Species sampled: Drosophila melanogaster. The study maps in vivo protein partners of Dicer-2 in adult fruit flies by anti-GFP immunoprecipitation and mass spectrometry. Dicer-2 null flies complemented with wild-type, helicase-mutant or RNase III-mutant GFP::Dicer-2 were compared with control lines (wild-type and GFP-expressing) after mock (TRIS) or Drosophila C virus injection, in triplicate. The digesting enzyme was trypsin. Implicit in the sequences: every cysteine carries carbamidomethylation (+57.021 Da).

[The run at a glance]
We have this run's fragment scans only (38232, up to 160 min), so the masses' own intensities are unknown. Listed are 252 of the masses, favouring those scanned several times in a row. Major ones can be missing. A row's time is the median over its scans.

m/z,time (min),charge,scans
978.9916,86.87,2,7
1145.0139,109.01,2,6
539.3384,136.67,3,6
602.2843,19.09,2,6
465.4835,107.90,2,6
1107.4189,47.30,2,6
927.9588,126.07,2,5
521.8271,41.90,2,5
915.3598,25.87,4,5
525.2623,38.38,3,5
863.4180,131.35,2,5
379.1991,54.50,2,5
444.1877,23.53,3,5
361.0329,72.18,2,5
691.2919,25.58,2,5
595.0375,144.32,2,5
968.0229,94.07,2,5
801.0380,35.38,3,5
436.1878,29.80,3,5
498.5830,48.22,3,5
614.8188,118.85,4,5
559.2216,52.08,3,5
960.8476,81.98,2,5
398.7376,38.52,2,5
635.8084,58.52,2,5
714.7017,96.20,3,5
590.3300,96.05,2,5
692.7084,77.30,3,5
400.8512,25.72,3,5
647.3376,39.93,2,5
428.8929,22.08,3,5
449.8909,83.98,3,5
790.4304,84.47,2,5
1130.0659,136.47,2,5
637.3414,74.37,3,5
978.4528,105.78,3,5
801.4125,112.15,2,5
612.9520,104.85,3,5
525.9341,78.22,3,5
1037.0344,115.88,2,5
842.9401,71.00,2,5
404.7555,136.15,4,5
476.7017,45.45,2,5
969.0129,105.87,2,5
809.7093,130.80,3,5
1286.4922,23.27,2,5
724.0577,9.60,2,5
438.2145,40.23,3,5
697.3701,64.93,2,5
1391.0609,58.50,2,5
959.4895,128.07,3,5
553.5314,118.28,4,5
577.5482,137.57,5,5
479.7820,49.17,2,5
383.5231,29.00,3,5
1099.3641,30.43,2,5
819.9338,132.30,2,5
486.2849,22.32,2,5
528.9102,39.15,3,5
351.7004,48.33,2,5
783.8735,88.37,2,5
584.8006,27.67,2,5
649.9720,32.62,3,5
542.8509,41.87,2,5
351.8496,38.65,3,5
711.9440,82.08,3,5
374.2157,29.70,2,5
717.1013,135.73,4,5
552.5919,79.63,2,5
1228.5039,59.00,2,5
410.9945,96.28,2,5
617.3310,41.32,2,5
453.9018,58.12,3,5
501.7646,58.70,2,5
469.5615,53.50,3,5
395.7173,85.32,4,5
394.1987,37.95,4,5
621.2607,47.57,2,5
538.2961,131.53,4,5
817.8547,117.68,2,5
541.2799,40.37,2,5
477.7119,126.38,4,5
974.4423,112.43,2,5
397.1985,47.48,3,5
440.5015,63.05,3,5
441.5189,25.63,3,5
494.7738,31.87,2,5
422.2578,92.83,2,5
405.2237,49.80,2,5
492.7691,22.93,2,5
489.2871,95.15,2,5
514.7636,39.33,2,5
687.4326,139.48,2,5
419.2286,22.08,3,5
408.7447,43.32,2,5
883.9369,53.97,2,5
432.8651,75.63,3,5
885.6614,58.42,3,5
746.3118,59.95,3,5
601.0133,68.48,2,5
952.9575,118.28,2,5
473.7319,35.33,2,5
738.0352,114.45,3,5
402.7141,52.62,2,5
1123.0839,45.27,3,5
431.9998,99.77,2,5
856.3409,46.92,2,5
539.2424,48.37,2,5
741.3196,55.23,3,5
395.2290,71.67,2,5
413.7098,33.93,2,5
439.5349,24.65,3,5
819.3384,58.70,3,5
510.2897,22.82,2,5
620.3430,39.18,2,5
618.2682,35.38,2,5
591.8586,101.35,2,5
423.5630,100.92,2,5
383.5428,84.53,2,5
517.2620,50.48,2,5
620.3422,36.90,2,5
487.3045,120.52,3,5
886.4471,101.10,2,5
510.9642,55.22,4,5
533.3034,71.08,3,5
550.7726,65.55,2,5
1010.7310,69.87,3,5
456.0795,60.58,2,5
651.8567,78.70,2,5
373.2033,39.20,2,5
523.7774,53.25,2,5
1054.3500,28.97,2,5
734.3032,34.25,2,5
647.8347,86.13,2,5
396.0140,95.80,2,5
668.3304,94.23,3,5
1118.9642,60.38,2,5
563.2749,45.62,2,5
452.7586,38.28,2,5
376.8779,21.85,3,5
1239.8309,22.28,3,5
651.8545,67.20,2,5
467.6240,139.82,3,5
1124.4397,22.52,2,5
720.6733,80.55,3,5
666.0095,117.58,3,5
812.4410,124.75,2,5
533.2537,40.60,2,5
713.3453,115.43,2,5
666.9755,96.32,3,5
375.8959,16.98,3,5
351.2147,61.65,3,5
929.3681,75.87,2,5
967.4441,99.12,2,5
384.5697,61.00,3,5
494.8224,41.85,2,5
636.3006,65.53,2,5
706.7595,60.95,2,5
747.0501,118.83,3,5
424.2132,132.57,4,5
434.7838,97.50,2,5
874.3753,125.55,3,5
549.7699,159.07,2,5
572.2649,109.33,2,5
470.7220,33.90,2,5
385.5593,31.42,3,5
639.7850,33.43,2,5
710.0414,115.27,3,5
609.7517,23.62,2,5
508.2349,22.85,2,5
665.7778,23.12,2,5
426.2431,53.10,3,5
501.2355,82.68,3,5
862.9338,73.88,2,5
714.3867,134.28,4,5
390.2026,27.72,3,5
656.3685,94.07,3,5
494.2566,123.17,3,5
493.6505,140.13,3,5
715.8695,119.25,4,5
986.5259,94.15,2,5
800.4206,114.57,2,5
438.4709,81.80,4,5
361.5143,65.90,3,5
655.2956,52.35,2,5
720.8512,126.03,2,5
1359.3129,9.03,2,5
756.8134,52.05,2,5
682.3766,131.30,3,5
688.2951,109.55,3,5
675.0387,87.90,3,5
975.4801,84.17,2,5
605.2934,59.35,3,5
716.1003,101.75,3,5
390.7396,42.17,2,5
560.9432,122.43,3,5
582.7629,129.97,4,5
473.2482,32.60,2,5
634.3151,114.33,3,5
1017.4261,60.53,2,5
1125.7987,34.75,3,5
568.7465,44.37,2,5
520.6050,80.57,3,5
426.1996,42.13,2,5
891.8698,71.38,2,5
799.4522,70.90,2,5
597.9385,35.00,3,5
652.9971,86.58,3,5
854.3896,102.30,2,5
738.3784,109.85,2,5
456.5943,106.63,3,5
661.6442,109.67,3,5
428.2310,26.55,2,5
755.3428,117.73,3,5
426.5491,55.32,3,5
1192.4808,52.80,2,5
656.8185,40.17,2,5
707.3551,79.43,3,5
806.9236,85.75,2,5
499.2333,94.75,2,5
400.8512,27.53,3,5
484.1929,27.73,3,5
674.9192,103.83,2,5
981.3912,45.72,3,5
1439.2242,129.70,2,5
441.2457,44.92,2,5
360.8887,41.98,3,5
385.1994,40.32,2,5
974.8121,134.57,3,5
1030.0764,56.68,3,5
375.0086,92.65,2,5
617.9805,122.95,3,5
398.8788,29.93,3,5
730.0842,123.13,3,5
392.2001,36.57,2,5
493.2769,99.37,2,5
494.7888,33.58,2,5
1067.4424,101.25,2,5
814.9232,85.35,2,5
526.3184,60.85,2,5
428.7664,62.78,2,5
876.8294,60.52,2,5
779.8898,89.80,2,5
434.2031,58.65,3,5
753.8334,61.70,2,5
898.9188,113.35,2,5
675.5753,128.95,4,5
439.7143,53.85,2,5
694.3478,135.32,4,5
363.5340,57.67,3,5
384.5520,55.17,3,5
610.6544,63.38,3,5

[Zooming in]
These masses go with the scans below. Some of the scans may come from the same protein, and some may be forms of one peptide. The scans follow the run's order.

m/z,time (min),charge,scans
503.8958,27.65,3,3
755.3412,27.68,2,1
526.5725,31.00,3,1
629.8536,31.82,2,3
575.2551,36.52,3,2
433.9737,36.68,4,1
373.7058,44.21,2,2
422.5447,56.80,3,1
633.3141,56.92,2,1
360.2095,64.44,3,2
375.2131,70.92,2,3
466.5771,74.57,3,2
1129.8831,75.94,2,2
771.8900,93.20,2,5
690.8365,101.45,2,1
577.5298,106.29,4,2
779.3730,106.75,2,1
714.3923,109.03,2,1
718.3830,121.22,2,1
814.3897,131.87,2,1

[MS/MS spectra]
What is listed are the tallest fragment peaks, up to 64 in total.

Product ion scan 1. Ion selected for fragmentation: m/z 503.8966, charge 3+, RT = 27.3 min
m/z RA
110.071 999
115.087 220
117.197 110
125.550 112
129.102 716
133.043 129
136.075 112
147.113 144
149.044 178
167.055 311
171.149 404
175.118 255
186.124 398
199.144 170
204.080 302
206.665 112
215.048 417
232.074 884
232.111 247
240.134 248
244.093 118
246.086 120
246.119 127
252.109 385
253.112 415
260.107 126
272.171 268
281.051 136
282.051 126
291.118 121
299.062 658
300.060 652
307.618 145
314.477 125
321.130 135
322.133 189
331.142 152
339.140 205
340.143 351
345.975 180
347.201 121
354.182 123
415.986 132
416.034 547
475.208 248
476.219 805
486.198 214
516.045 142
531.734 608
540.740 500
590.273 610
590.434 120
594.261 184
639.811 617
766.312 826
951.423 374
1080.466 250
Peaks accounted for:
175.12 y1
347.20 y3
594.26 y5
766.31 y7
951.42 y9
476.22 y9++
1080.47 y10
540.74 y10++
590.27 y11++
639.81 y12++
232.07 b2
331.14 b3
531.73 y10-H2O++
204.08 a2
133.04 imm. C(cam)
Sequences that fit:
1. ACVVEGKGDCSTAR [very strong, 99%]

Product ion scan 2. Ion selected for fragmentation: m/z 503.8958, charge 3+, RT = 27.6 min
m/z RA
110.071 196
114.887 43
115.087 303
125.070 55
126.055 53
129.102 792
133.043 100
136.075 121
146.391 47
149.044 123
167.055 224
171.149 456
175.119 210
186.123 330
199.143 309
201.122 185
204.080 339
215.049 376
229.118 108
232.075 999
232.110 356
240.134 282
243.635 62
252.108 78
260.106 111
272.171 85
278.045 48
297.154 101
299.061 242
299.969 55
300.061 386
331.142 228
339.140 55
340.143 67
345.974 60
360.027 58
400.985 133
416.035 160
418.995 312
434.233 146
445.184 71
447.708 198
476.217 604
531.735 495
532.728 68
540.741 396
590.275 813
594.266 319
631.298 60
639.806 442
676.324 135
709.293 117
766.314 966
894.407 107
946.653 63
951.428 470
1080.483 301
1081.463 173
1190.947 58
The same precursor as scan 1 and at about the same time. The peaks in common include that scan's y1, y5, y7, y9, y9++, y10++, y11++ and y12++.
Peaks accounted for:
175.12 y1
434.23 y4
594.27 y5
709.29 y6
766.31 y7
894.41 y8
447.71 y8++
951.43 y9
476.22 y9++
540.74 y10++
590.28 y11++
639.81 y12++
232.08 b2
331.14 b3
531.74 y10-H2O++
631.30 y12-NH3++
204.08 a2
171.15 int. VV-CO
186.12 int. GK
199.14 int. VV
201.12 int. VE-CO
229.12 int. VE
232.11 int. CV-CO
260.11 int. CV
133.04 imm. C(cam)
Sequences that fit:
1. ACVVEGKGDCSTAR [very strong, 99%]

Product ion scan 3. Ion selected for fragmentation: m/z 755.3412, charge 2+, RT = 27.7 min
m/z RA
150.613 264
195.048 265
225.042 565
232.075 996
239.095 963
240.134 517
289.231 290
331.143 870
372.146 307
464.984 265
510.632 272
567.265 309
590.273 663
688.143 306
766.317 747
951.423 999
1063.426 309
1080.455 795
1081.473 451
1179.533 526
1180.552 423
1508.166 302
Same neutral mass as scan 1, in a different charge state and at about the same time. Recurring here: scan 1's b2, b3, y7, y9, y10 and y11++.
Peaks accounted for:
766.32 y7
951.42 y9
1080.46 y10
1179.53 y11
590.27 y11++
232.08 b2
331.14 b3
Sequences that fit:
1. ACVVEGKGDCSTAR [strong, 90%]

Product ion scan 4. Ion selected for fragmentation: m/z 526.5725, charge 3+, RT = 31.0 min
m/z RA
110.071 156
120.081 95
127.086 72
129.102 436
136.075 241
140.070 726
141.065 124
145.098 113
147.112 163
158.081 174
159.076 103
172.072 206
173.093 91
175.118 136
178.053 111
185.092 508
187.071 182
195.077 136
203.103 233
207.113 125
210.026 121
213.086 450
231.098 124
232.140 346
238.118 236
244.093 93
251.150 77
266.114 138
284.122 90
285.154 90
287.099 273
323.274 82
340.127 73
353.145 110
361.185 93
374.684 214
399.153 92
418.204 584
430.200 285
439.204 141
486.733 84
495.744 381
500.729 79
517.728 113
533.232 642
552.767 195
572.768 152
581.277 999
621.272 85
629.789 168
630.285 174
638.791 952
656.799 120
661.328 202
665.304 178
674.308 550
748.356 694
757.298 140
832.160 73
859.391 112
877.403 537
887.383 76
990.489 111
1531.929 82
Peaks accounted for:
175.12 y1
232.14 y2
361.19 y3
418.20 y4
533.23 y5
661.33 y6
748.36 y7
374.68 y7++
877.40 y8
439.20 y8++
990.49 y9
495.74 y9++
552.77 y10++
581.28 y11++
638.79 y12++
674.31 y13++
231.10 b2
859.39 y8-H2O
430.20 y8-H2O++
486.73 y9-H2O++
572.77 y11-NH3++
629.79 y12-H2O++
630.29 y12-NH3++
665.30 y13-H2O++
213.09 b2-H2O
284.12 b3-H2O
399.15 b4-H2O
203.10 a2
145.10 int. TA-CO
159.08 int. AD-CO
172.07 int. GN
173.09 int. TA
187.07 int. AD
244.09 int. ADG
285.15 int. GNL
287.10 int. DGN
Sequences that fit:
1. ETADGNLESKDGEGR [very strong, 99%]

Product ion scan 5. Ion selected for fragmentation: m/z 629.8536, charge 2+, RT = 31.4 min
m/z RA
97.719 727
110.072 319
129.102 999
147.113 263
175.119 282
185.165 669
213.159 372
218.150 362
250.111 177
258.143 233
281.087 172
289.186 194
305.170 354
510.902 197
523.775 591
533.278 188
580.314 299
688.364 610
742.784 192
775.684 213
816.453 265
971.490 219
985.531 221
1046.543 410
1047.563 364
Peaks accounted for:
147.11 y1
218.15 y2
289.19 y3
688.36 y7
816.45 y8
1046.54 y10
523.78 y10++
580.31 y11++
213.16 b2
129.10 y1-H2O
185.17 a2
258.14 int. EK
Sequences that fit:
1. VLTEKGDVQAAK [very strong, 99%]

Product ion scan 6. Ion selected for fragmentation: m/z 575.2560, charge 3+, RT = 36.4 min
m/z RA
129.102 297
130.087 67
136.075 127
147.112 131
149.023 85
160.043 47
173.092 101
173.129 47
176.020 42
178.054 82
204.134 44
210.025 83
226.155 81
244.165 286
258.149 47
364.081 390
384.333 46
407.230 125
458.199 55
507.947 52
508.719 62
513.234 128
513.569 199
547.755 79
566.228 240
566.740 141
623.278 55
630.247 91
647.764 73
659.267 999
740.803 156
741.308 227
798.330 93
Peaks accounted for:
147.11 y1
244.17 y2
407.23 y3
547.76 y9++
513.23 y13+++
458.20 b4
630.25 b6
659.27 b12++
740.80 b13++
129.10 y1-H2O
130.09 y1-NH3
226.16 y2-H2O
136.08 imm. Y
513.57 y13+++ iso1
741.31 b13++ iso1
Sequences that fit:
1. ADDRGDGERTEDYPK [strong, 90%]

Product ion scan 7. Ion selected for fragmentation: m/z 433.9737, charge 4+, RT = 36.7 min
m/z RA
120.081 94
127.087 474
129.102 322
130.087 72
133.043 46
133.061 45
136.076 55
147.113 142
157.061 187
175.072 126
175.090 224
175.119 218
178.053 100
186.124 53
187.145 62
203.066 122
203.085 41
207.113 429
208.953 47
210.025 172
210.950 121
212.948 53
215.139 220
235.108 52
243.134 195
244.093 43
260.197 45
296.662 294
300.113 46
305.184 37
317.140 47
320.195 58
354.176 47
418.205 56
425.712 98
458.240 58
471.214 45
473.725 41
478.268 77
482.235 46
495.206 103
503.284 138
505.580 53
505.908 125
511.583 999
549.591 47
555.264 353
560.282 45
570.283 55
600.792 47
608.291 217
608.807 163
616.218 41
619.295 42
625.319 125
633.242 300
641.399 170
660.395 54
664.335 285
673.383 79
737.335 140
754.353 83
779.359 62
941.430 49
Peaks accounted for:
147.11 y1
305.18 y3
503.28 y5
129.10 y1-H2O
130.09 y1-NH3
186.12 y2-H2O
Sequences that fit:
1. MDQGLNKDAAGKPTTGK via the M+1 peak [weak, 40%]

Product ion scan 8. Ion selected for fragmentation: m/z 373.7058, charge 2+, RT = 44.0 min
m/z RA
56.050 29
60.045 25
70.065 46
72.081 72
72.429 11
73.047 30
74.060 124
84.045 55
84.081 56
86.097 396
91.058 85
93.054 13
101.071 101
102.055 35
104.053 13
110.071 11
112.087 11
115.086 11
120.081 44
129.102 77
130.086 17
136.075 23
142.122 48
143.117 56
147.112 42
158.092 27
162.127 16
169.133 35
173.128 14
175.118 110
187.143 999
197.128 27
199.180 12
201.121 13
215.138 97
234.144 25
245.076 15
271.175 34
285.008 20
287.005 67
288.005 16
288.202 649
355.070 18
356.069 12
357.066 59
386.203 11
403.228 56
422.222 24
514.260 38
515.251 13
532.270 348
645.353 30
Peaks accounted for: no assignments
Sequences that fit: unknown

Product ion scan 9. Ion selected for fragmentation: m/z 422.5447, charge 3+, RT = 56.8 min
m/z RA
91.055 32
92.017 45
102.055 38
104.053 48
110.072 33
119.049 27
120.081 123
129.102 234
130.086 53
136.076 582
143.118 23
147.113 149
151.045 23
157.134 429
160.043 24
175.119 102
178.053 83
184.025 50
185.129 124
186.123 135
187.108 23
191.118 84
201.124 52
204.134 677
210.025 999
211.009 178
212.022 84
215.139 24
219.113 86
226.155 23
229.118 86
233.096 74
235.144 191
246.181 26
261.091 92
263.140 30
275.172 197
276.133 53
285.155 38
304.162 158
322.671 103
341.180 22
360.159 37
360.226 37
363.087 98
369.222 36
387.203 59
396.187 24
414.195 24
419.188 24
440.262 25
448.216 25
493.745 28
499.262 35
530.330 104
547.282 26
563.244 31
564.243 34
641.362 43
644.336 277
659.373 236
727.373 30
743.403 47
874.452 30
Peaks accounted for:
175.12 y1
304.16 y2
419.19 y3
547.28 y4
644.34 y5
322.67 y5++
743.40 y6
874.45 y7
263.14 b2
235.14 a2
341.18 int. PKD
360.16 int. VEM
102.06 imm. E
104.05 imm. M
136.08 imm. Y
Sequences that fit:
1. YVEMVPKDER [very strong, 99%]

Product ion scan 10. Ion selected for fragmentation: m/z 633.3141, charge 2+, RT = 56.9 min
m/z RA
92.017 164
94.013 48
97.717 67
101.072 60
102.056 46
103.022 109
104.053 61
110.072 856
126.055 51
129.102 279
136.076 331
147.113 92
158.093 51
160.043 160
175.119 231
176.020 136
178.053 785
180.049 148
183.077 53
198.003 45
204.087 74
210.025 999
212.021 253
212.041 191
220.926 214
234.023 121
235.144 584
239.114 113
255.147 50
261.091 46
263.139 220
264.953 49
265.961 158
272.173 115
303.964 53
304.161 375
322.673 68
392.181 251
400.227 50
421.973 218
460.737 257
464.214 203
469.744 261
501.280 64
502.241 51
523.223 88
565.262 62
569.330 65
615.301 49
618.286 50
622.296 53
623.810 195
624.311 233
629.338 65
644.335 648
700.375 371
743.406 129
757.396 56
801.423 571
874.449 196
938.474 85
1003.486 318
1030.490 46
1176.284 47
The same neutral mass as scan 9, in a different charge state and at about the same time. The peaks in common include scan 9's b2, y1, y2, y5, y5++, y6 and y7.
Peaks accounted for:
175.12 y1
304.16 y2
644.34 y5
322.67 y5++
743.41 y6
874.45 y7
1003.49 y8
502.24 y8++
263.14 b2
392.18 b3
523.22 b4
622.30 b5
158.09 y1-NH3
235.14 a2
624.31 precursor-H2O++
102.06 imm. E
104.05 imm. M
136.08 imm. Y
Sequences that fit:
1. YVEMVPKDER [very strong, 99%]

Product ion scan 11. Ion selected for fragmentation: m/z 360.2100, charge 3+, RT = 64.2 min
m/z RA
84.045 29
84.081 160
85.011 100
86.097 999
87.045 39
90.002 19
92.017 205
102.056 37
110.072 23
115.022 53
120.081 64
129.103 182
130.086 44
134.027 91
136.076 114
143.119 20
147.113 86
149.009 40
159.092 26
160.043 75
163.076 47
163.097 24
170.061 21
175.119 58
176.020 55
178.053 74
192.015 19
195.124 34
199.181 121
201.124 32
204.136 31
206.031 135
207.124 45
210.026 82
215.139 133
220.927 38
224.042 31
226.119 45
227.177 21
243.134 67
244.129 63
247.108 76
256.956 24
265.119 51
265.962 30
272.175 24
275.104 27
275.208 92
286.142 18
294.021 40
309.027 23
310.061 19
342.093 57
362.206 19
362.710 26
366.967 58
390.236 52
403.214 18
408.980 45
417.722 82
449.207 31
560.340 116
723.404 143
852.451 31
Peaks accounted for:
147.11 y1
275.21 y2
390.24 y3
560.34 y5
723.40 y6
362.21 y6++
852.45 y7
227.18 b2
129.10 y1-H2O
130.09 y1-NH3
417.72 y7-H2O++
199.18 a2
215.14 int. LE-CO
243.13 int. LE
244.13 int. DK
286.14 int. GLD
449.21 int. YGLD
84.05 imm. E-H2O
84.08 imm. K-NH3
86.10 imm. L/I
102.06 imm. E
136.08 imm. Y
Sequences that fit:
1. LLEYGLDKK [very strong, 99%]

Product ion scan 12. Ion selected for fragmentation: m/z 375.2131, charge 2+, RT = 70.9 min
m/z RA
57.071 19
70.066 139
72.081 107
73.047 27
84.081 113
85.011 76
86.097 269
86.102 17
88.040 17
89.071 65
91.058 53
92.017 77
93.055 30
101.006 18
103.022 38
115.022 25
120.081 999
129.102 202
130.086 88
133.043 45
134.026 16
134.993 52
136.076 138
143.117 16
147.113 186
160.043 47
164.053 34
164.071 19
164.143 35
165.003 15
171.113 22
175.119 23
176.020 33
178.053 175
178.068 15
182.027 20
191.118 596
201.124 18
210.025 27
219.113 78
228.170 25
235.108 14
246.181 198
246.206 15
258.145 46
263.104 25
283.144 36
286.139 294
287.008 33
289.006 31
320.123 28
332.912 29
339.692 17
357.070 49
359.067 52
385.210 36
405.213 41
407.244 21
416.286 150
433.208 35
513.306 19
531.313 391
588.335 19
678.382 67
Peaks accounted for:
147.11 y1
246.18 y2
416.29 y4
531.31 y5
678.38 y6
339.69 y6++
219.11 b2
129.10 y1-H2O
130.09 y1-NH3
228.17 y2-H2O
513.31 y5-H2O
191.12 a2
143.12 int. GL-CO
171.11 int. GL
235.11 int. FD-CO
263.10 int. FD
286.14 int. DGL
320.12 int. FDG
385.21 int. DGLV
433.21 int. FDGL
72.08 imm. V
84.08 imm. K-NH3
86.10 imm. L/I
88.04 imm. D
120.08 imm. F
Sequences that fit:
1. AFDGLVK [very strong, 98%]

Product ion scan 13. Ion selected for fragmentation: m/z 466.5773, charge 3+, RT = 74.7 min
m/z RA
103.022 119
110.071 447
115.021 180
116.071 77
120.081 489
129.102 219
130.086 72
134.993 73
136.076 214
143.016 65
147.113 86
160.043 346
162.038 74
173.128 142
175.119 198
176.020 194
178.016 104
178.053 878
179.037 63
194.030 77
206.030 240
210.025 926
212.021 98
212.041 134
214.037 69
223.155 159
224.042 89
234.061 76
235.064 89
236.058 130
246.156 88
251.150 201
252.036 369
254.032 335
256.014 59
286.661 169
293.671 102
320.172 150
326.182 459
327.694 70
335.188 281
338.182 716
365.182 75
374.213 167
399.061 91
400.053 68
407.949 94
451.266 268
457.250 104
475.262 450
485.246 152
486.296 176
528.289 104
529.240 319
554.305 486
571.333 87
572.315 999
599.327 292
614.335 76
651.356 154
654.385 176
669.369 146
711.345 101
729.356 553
Peaks accounted for:
175.12 y1
246.16 y2
374.21 y3
475.26 y4
572.32 y5
286.66 y5++
669.37 y6
335.19 y6++
338.18 b3
451.27 b4
614.34 b5
729.36 b6
365.18 b6++
457.25 y4-H2O
554.31 y5-H2O
651.36 y6-H2O
326.18 y6-H2O++
320.17 b3-H2O
711.35 b6-H2O
173.13 a2
223.16 int. LH-CO
251.15 int. LH
529.24 int. HIYD
110.07 imm. H
136.08 imm. Y
Sequences that fit:
1. SLHIYDPPTQAR [very strong, 99%]

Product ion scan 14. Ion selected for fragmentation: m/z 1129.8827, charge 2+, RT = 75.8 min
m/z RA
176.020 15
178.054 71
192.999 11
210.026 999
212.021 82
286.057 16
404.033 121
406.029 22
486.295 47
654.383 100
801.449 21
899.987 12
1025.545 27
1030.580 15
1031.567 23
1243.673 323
Peaks accounted for: no assignments
Sequences that fit: unidentified

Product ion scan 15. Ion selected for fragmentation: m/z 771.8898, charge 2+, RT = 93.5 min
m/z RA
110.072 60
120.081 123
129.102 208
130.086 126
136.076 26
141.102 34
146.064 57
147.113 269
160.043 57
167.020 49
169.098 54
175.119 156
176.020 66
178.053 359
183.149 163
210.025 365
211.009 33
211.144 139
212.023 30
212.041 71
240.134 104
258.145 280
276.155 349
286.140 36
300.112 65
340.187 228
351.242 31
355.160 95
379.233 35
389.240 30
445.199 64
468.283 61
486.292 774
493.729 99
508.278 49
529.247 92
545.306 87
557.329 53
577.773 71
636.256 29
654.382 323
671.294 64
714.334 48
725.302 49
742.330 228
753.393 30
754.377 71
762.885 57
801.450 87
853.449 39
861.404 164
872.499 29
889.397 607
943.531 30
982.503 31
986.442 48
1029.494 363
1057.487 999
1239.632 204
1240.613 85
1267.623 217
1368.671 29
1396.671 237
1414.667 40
Peaks accounted for: no assignments
Sequences that fit: none found

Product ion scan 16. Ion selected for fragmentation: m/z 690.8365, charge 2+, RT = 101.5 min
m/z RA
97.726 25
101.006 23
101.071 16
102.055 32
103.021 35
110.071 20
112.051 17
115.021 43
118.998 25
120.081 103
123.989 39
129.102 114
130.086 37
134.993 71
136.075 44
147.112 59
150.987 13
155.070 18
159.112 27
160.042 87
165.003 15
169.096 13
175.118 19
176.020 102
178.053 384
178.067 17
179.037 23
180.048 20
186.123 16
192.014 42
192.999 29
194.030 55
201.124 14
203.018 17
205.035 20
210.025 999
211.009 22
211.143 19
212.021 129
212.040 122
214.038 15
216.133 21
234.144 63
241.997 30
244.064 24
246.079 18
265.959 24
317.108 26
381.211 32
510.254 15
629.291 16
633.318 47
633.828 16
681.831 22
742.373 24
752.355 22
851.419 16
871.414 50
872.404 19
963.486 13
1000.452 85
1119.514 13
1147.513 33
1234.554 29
Peaks accounted for:
147.11 y1
234.14 y2
381.21 y3
510.25 y4
633.32 y10++
629.29 b5
742.37 b6
871.41 b7
1000.45 b8
1147.51 b9
1234.55 b10
129.10 y1-H2O
130.09 y1-NH3
216.13 y2-H2O
681.83 precursor-H2O++
102.06 imm. E
120.08 imm. F
Sequences that fit:
1. DRDELIEEFSK [very strong, 99%]

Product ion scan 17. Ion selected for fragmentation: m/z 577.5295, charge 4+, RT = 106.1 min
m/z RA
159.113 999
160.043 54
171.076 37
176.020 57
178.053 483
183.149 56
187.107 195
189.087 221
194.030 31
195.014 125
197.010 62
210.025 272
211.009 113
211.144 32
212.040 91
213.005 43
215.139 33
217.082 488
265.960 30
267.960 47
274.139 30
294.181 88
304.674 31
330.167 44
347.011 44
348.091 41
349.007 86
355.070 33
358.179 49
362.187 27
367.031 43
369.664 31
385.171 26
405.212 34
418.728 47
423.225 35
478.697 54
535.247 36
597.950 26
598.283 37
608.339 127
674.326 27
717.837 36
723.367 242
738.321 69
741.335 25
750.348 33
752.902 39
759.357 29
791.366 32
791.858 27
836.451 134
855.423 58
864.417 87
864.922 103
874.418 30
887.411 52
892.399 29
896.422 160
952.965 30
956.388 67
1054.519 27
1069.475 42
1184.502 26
Peaks accounted for: no assignments
Sequences that fit: no reliable match

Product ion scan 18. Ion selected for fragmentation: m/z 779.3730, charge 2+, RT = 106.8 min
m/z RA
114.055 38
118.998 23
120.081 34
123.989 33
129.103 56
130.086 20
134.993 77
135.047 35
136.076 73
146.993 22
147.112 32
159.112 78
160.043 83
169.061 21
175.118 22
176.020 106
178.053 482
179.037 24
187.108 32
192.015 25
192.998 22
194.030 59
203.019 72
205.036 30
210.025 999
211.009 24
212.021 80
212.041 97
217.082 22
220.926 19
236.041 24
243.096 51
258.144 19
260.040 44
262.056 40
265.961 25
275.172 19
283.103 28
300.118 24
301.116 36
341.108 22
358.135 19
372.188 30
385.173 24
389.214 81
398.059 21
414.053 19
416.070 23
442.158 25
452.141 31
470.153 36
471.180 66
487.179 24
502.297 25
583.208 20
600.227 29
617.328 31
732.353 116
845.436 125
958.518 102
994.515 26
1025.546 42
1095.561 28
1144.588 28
Peaks accounted for:
147.11 y1
275.17 y2
389.21 y3
502.30 y4
617.33 y5
732.35 y6
845.44 y7
958.52 y8
1144.59 y10
114.06 b1
243.10 b2
300.12 b3
471.18 b5
600.23 b6
129.10 y1-H2O
130.09 y1-NH3
258.14 y2-NH3
372.19 y3-NH3
583.21 b6-NH3
283.10 int. EGN-H2O
301.12 int. EGN
358.14 int. EGNG
Sequences that fit:
1. [+42.0106]-AEGNGELLDDINQK [very strong, 99%]

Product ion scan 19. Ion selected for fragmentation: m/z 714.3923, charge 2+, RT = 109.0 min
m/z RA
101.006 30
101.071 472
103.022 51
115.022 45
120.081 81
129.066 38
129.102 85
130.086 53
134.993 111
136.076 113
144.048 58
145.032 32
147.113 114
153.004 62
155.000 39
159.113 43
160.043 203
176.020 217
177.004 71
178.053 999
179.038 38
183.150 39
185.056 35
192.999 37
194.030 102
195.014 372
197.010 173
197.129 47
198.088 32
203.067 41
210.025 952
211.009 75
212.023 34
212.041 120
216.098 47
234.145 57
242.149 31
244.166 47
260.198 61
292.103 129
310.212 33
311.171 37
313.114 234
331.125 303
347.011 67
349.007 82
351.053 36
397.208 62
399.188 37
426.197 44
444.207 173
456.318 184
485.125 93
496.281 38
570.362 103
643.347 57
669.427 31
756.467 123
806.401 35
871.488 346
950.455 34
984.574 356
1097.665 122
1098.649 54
Peaks accounted for:
147.11 y1
260.20 y2
456.32 y4
570.36 y5
669.43 y6
756.47 y7
871.49 y8
984.57 y9
1097.67 y10
203.07 b2
331.13 b3
444.21 b4
129.10 y1-H2O
130.09 y1-NH3
185.06 b2-H2O
313.11 b3-H2O
426.20 b4-H2O
310.21 int. PVI
311.17 int. VNP
101.07 imm. Q
Sequences that fit:
1. DSQLLDSVNPVIK [very strong, 99%]

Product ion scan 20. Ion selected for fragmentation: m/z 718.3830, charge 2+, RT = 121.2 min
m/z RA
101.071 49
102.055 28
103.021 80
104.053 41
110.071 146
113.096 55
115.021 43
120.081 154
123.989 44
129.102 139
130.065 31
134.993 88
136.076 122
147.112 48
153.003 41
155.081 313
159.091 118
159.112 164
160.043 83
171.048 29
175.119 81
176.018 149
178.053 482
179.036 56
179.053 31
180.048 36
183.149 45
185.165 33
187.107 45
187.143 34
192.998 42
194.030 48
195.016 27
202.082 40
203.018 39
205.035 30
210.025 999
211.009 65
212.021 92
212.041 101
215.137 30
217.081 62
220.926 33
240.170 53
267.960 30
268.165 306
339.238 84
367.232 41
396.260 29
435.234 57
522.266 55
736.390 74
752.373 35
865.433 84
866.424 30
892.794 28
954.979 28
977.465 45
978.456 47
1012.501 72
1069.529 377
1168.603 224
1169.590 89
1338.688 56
Peaks accounted for:
175.12 y1
435.23 y3
522.27 y4
736.39 y6
865.43 y7
1012.50 y8
1069.53 y9
1168.60 y10
1338.69 y12
155.08 b2
268.17 b3
367.23 b4
240.17 a3
339.24 a4
102.06 imm. E
120.08 imm. F
136.08 imm. Y
Sequences that fit:
1. PGIVGFETLSPYR [very strong, 99%]

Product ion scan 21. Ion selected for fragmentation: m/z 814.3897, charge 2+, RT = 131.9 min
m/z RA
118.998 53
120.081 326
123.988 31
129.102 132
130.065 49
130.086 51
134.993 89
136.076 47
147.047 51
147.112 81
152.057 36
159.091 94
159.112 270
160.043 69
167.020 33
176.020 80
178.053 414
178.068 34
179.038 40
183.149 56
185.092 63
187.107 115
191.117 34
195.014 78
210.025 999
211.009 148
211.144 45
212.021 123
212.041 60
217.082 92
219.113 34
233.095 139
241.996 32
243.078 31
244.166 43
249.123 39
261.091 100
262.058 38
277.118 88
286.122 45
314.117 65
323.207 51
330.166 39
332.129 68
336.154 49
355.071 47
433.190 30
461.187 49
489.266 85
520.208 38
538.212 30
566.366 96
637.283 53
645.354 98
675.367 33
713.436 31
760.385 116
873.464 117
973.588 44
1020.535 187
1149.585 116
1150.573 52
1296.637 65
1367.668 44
Peaks accounted for:
147.11 y1
489.27 y4
645.35 y6
760.39 y7
873.46 y8
1020.54 y9
1149.59 y10
1296.64 y11
1367.67 y12
261.09 b2
332.13 b3
129.10 y1-H2O
130.09 y1-NH3
243.08 b2-H2O
314.12 b3-H2O
461.19 b4-H2O
233.10 a2
120.08 imm. F
Sequences that fit:
1. EMAFEFLDGVNEVK [very strong, 99%]

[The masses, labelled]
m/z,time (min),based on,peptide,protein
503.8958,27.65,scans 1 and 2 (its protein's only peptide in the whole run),ACVVEGKGDCSTAR,Scp1 (rests on one peptide)
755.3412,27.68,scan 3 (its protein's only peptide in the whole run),ACVVEGKGDCSTAR,Scp1 (rests on one peptide)
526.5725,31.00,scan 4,ETADGNLESKDGEGR,Slbp
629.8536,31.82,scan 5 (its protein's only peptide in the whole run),VLTEKGDVQAAK,su(f) (rests on one peptide)
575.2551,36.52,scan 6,ADDRGDGERTEDYPK,Syp
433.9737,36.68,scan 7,MDQGLNKDAAGKPTTGK via the M+1 peak (only a guess),"Taf6, if the peptide is right"
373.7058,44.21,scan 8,unknown,-
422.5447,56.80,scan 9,YVEMVPKDER,Slbp
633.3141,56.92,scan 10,YVEMVPKDER,Slbp
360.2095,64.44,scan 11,LLEYGLDKK,Syp
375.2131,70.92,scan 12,AFDGLVK,Slbp
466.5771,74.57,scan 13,SLHIYDPPTQAR,Slbp
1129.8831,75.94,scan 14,unknown,-
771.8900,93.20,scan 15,unknown,-
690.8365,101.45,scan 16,DRDELIEEFSK,Syp
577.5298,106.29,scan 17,unknown,-
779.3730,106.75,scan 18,[+42.0106]-AEGNGELLDDINQK,Syp
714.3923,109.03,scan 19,DSQLLDSVNPVIK,Taf6
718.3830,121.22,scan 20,PGIVGFETLSPYR,Syp
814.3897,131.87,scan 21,EMAFEFLDGVNEVK,Slbp

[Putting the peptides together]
- Scans 4, 9, 10, 12, 13 and 21: 5 peptides of Histone RNA hairpin-binding protein (Slbp, Q9VAN6). These scans cover residues 71-99, 214-223, 241-247 and 252-263 of its 276 residues.
- Scans 6, 11, 16, 18 and 20: 5 peptides of Syncrip, isoform J (Syp, A0A0B4KHT5). These scans cover residues 44-81, 299-309 and 478-490 of its 761 residues.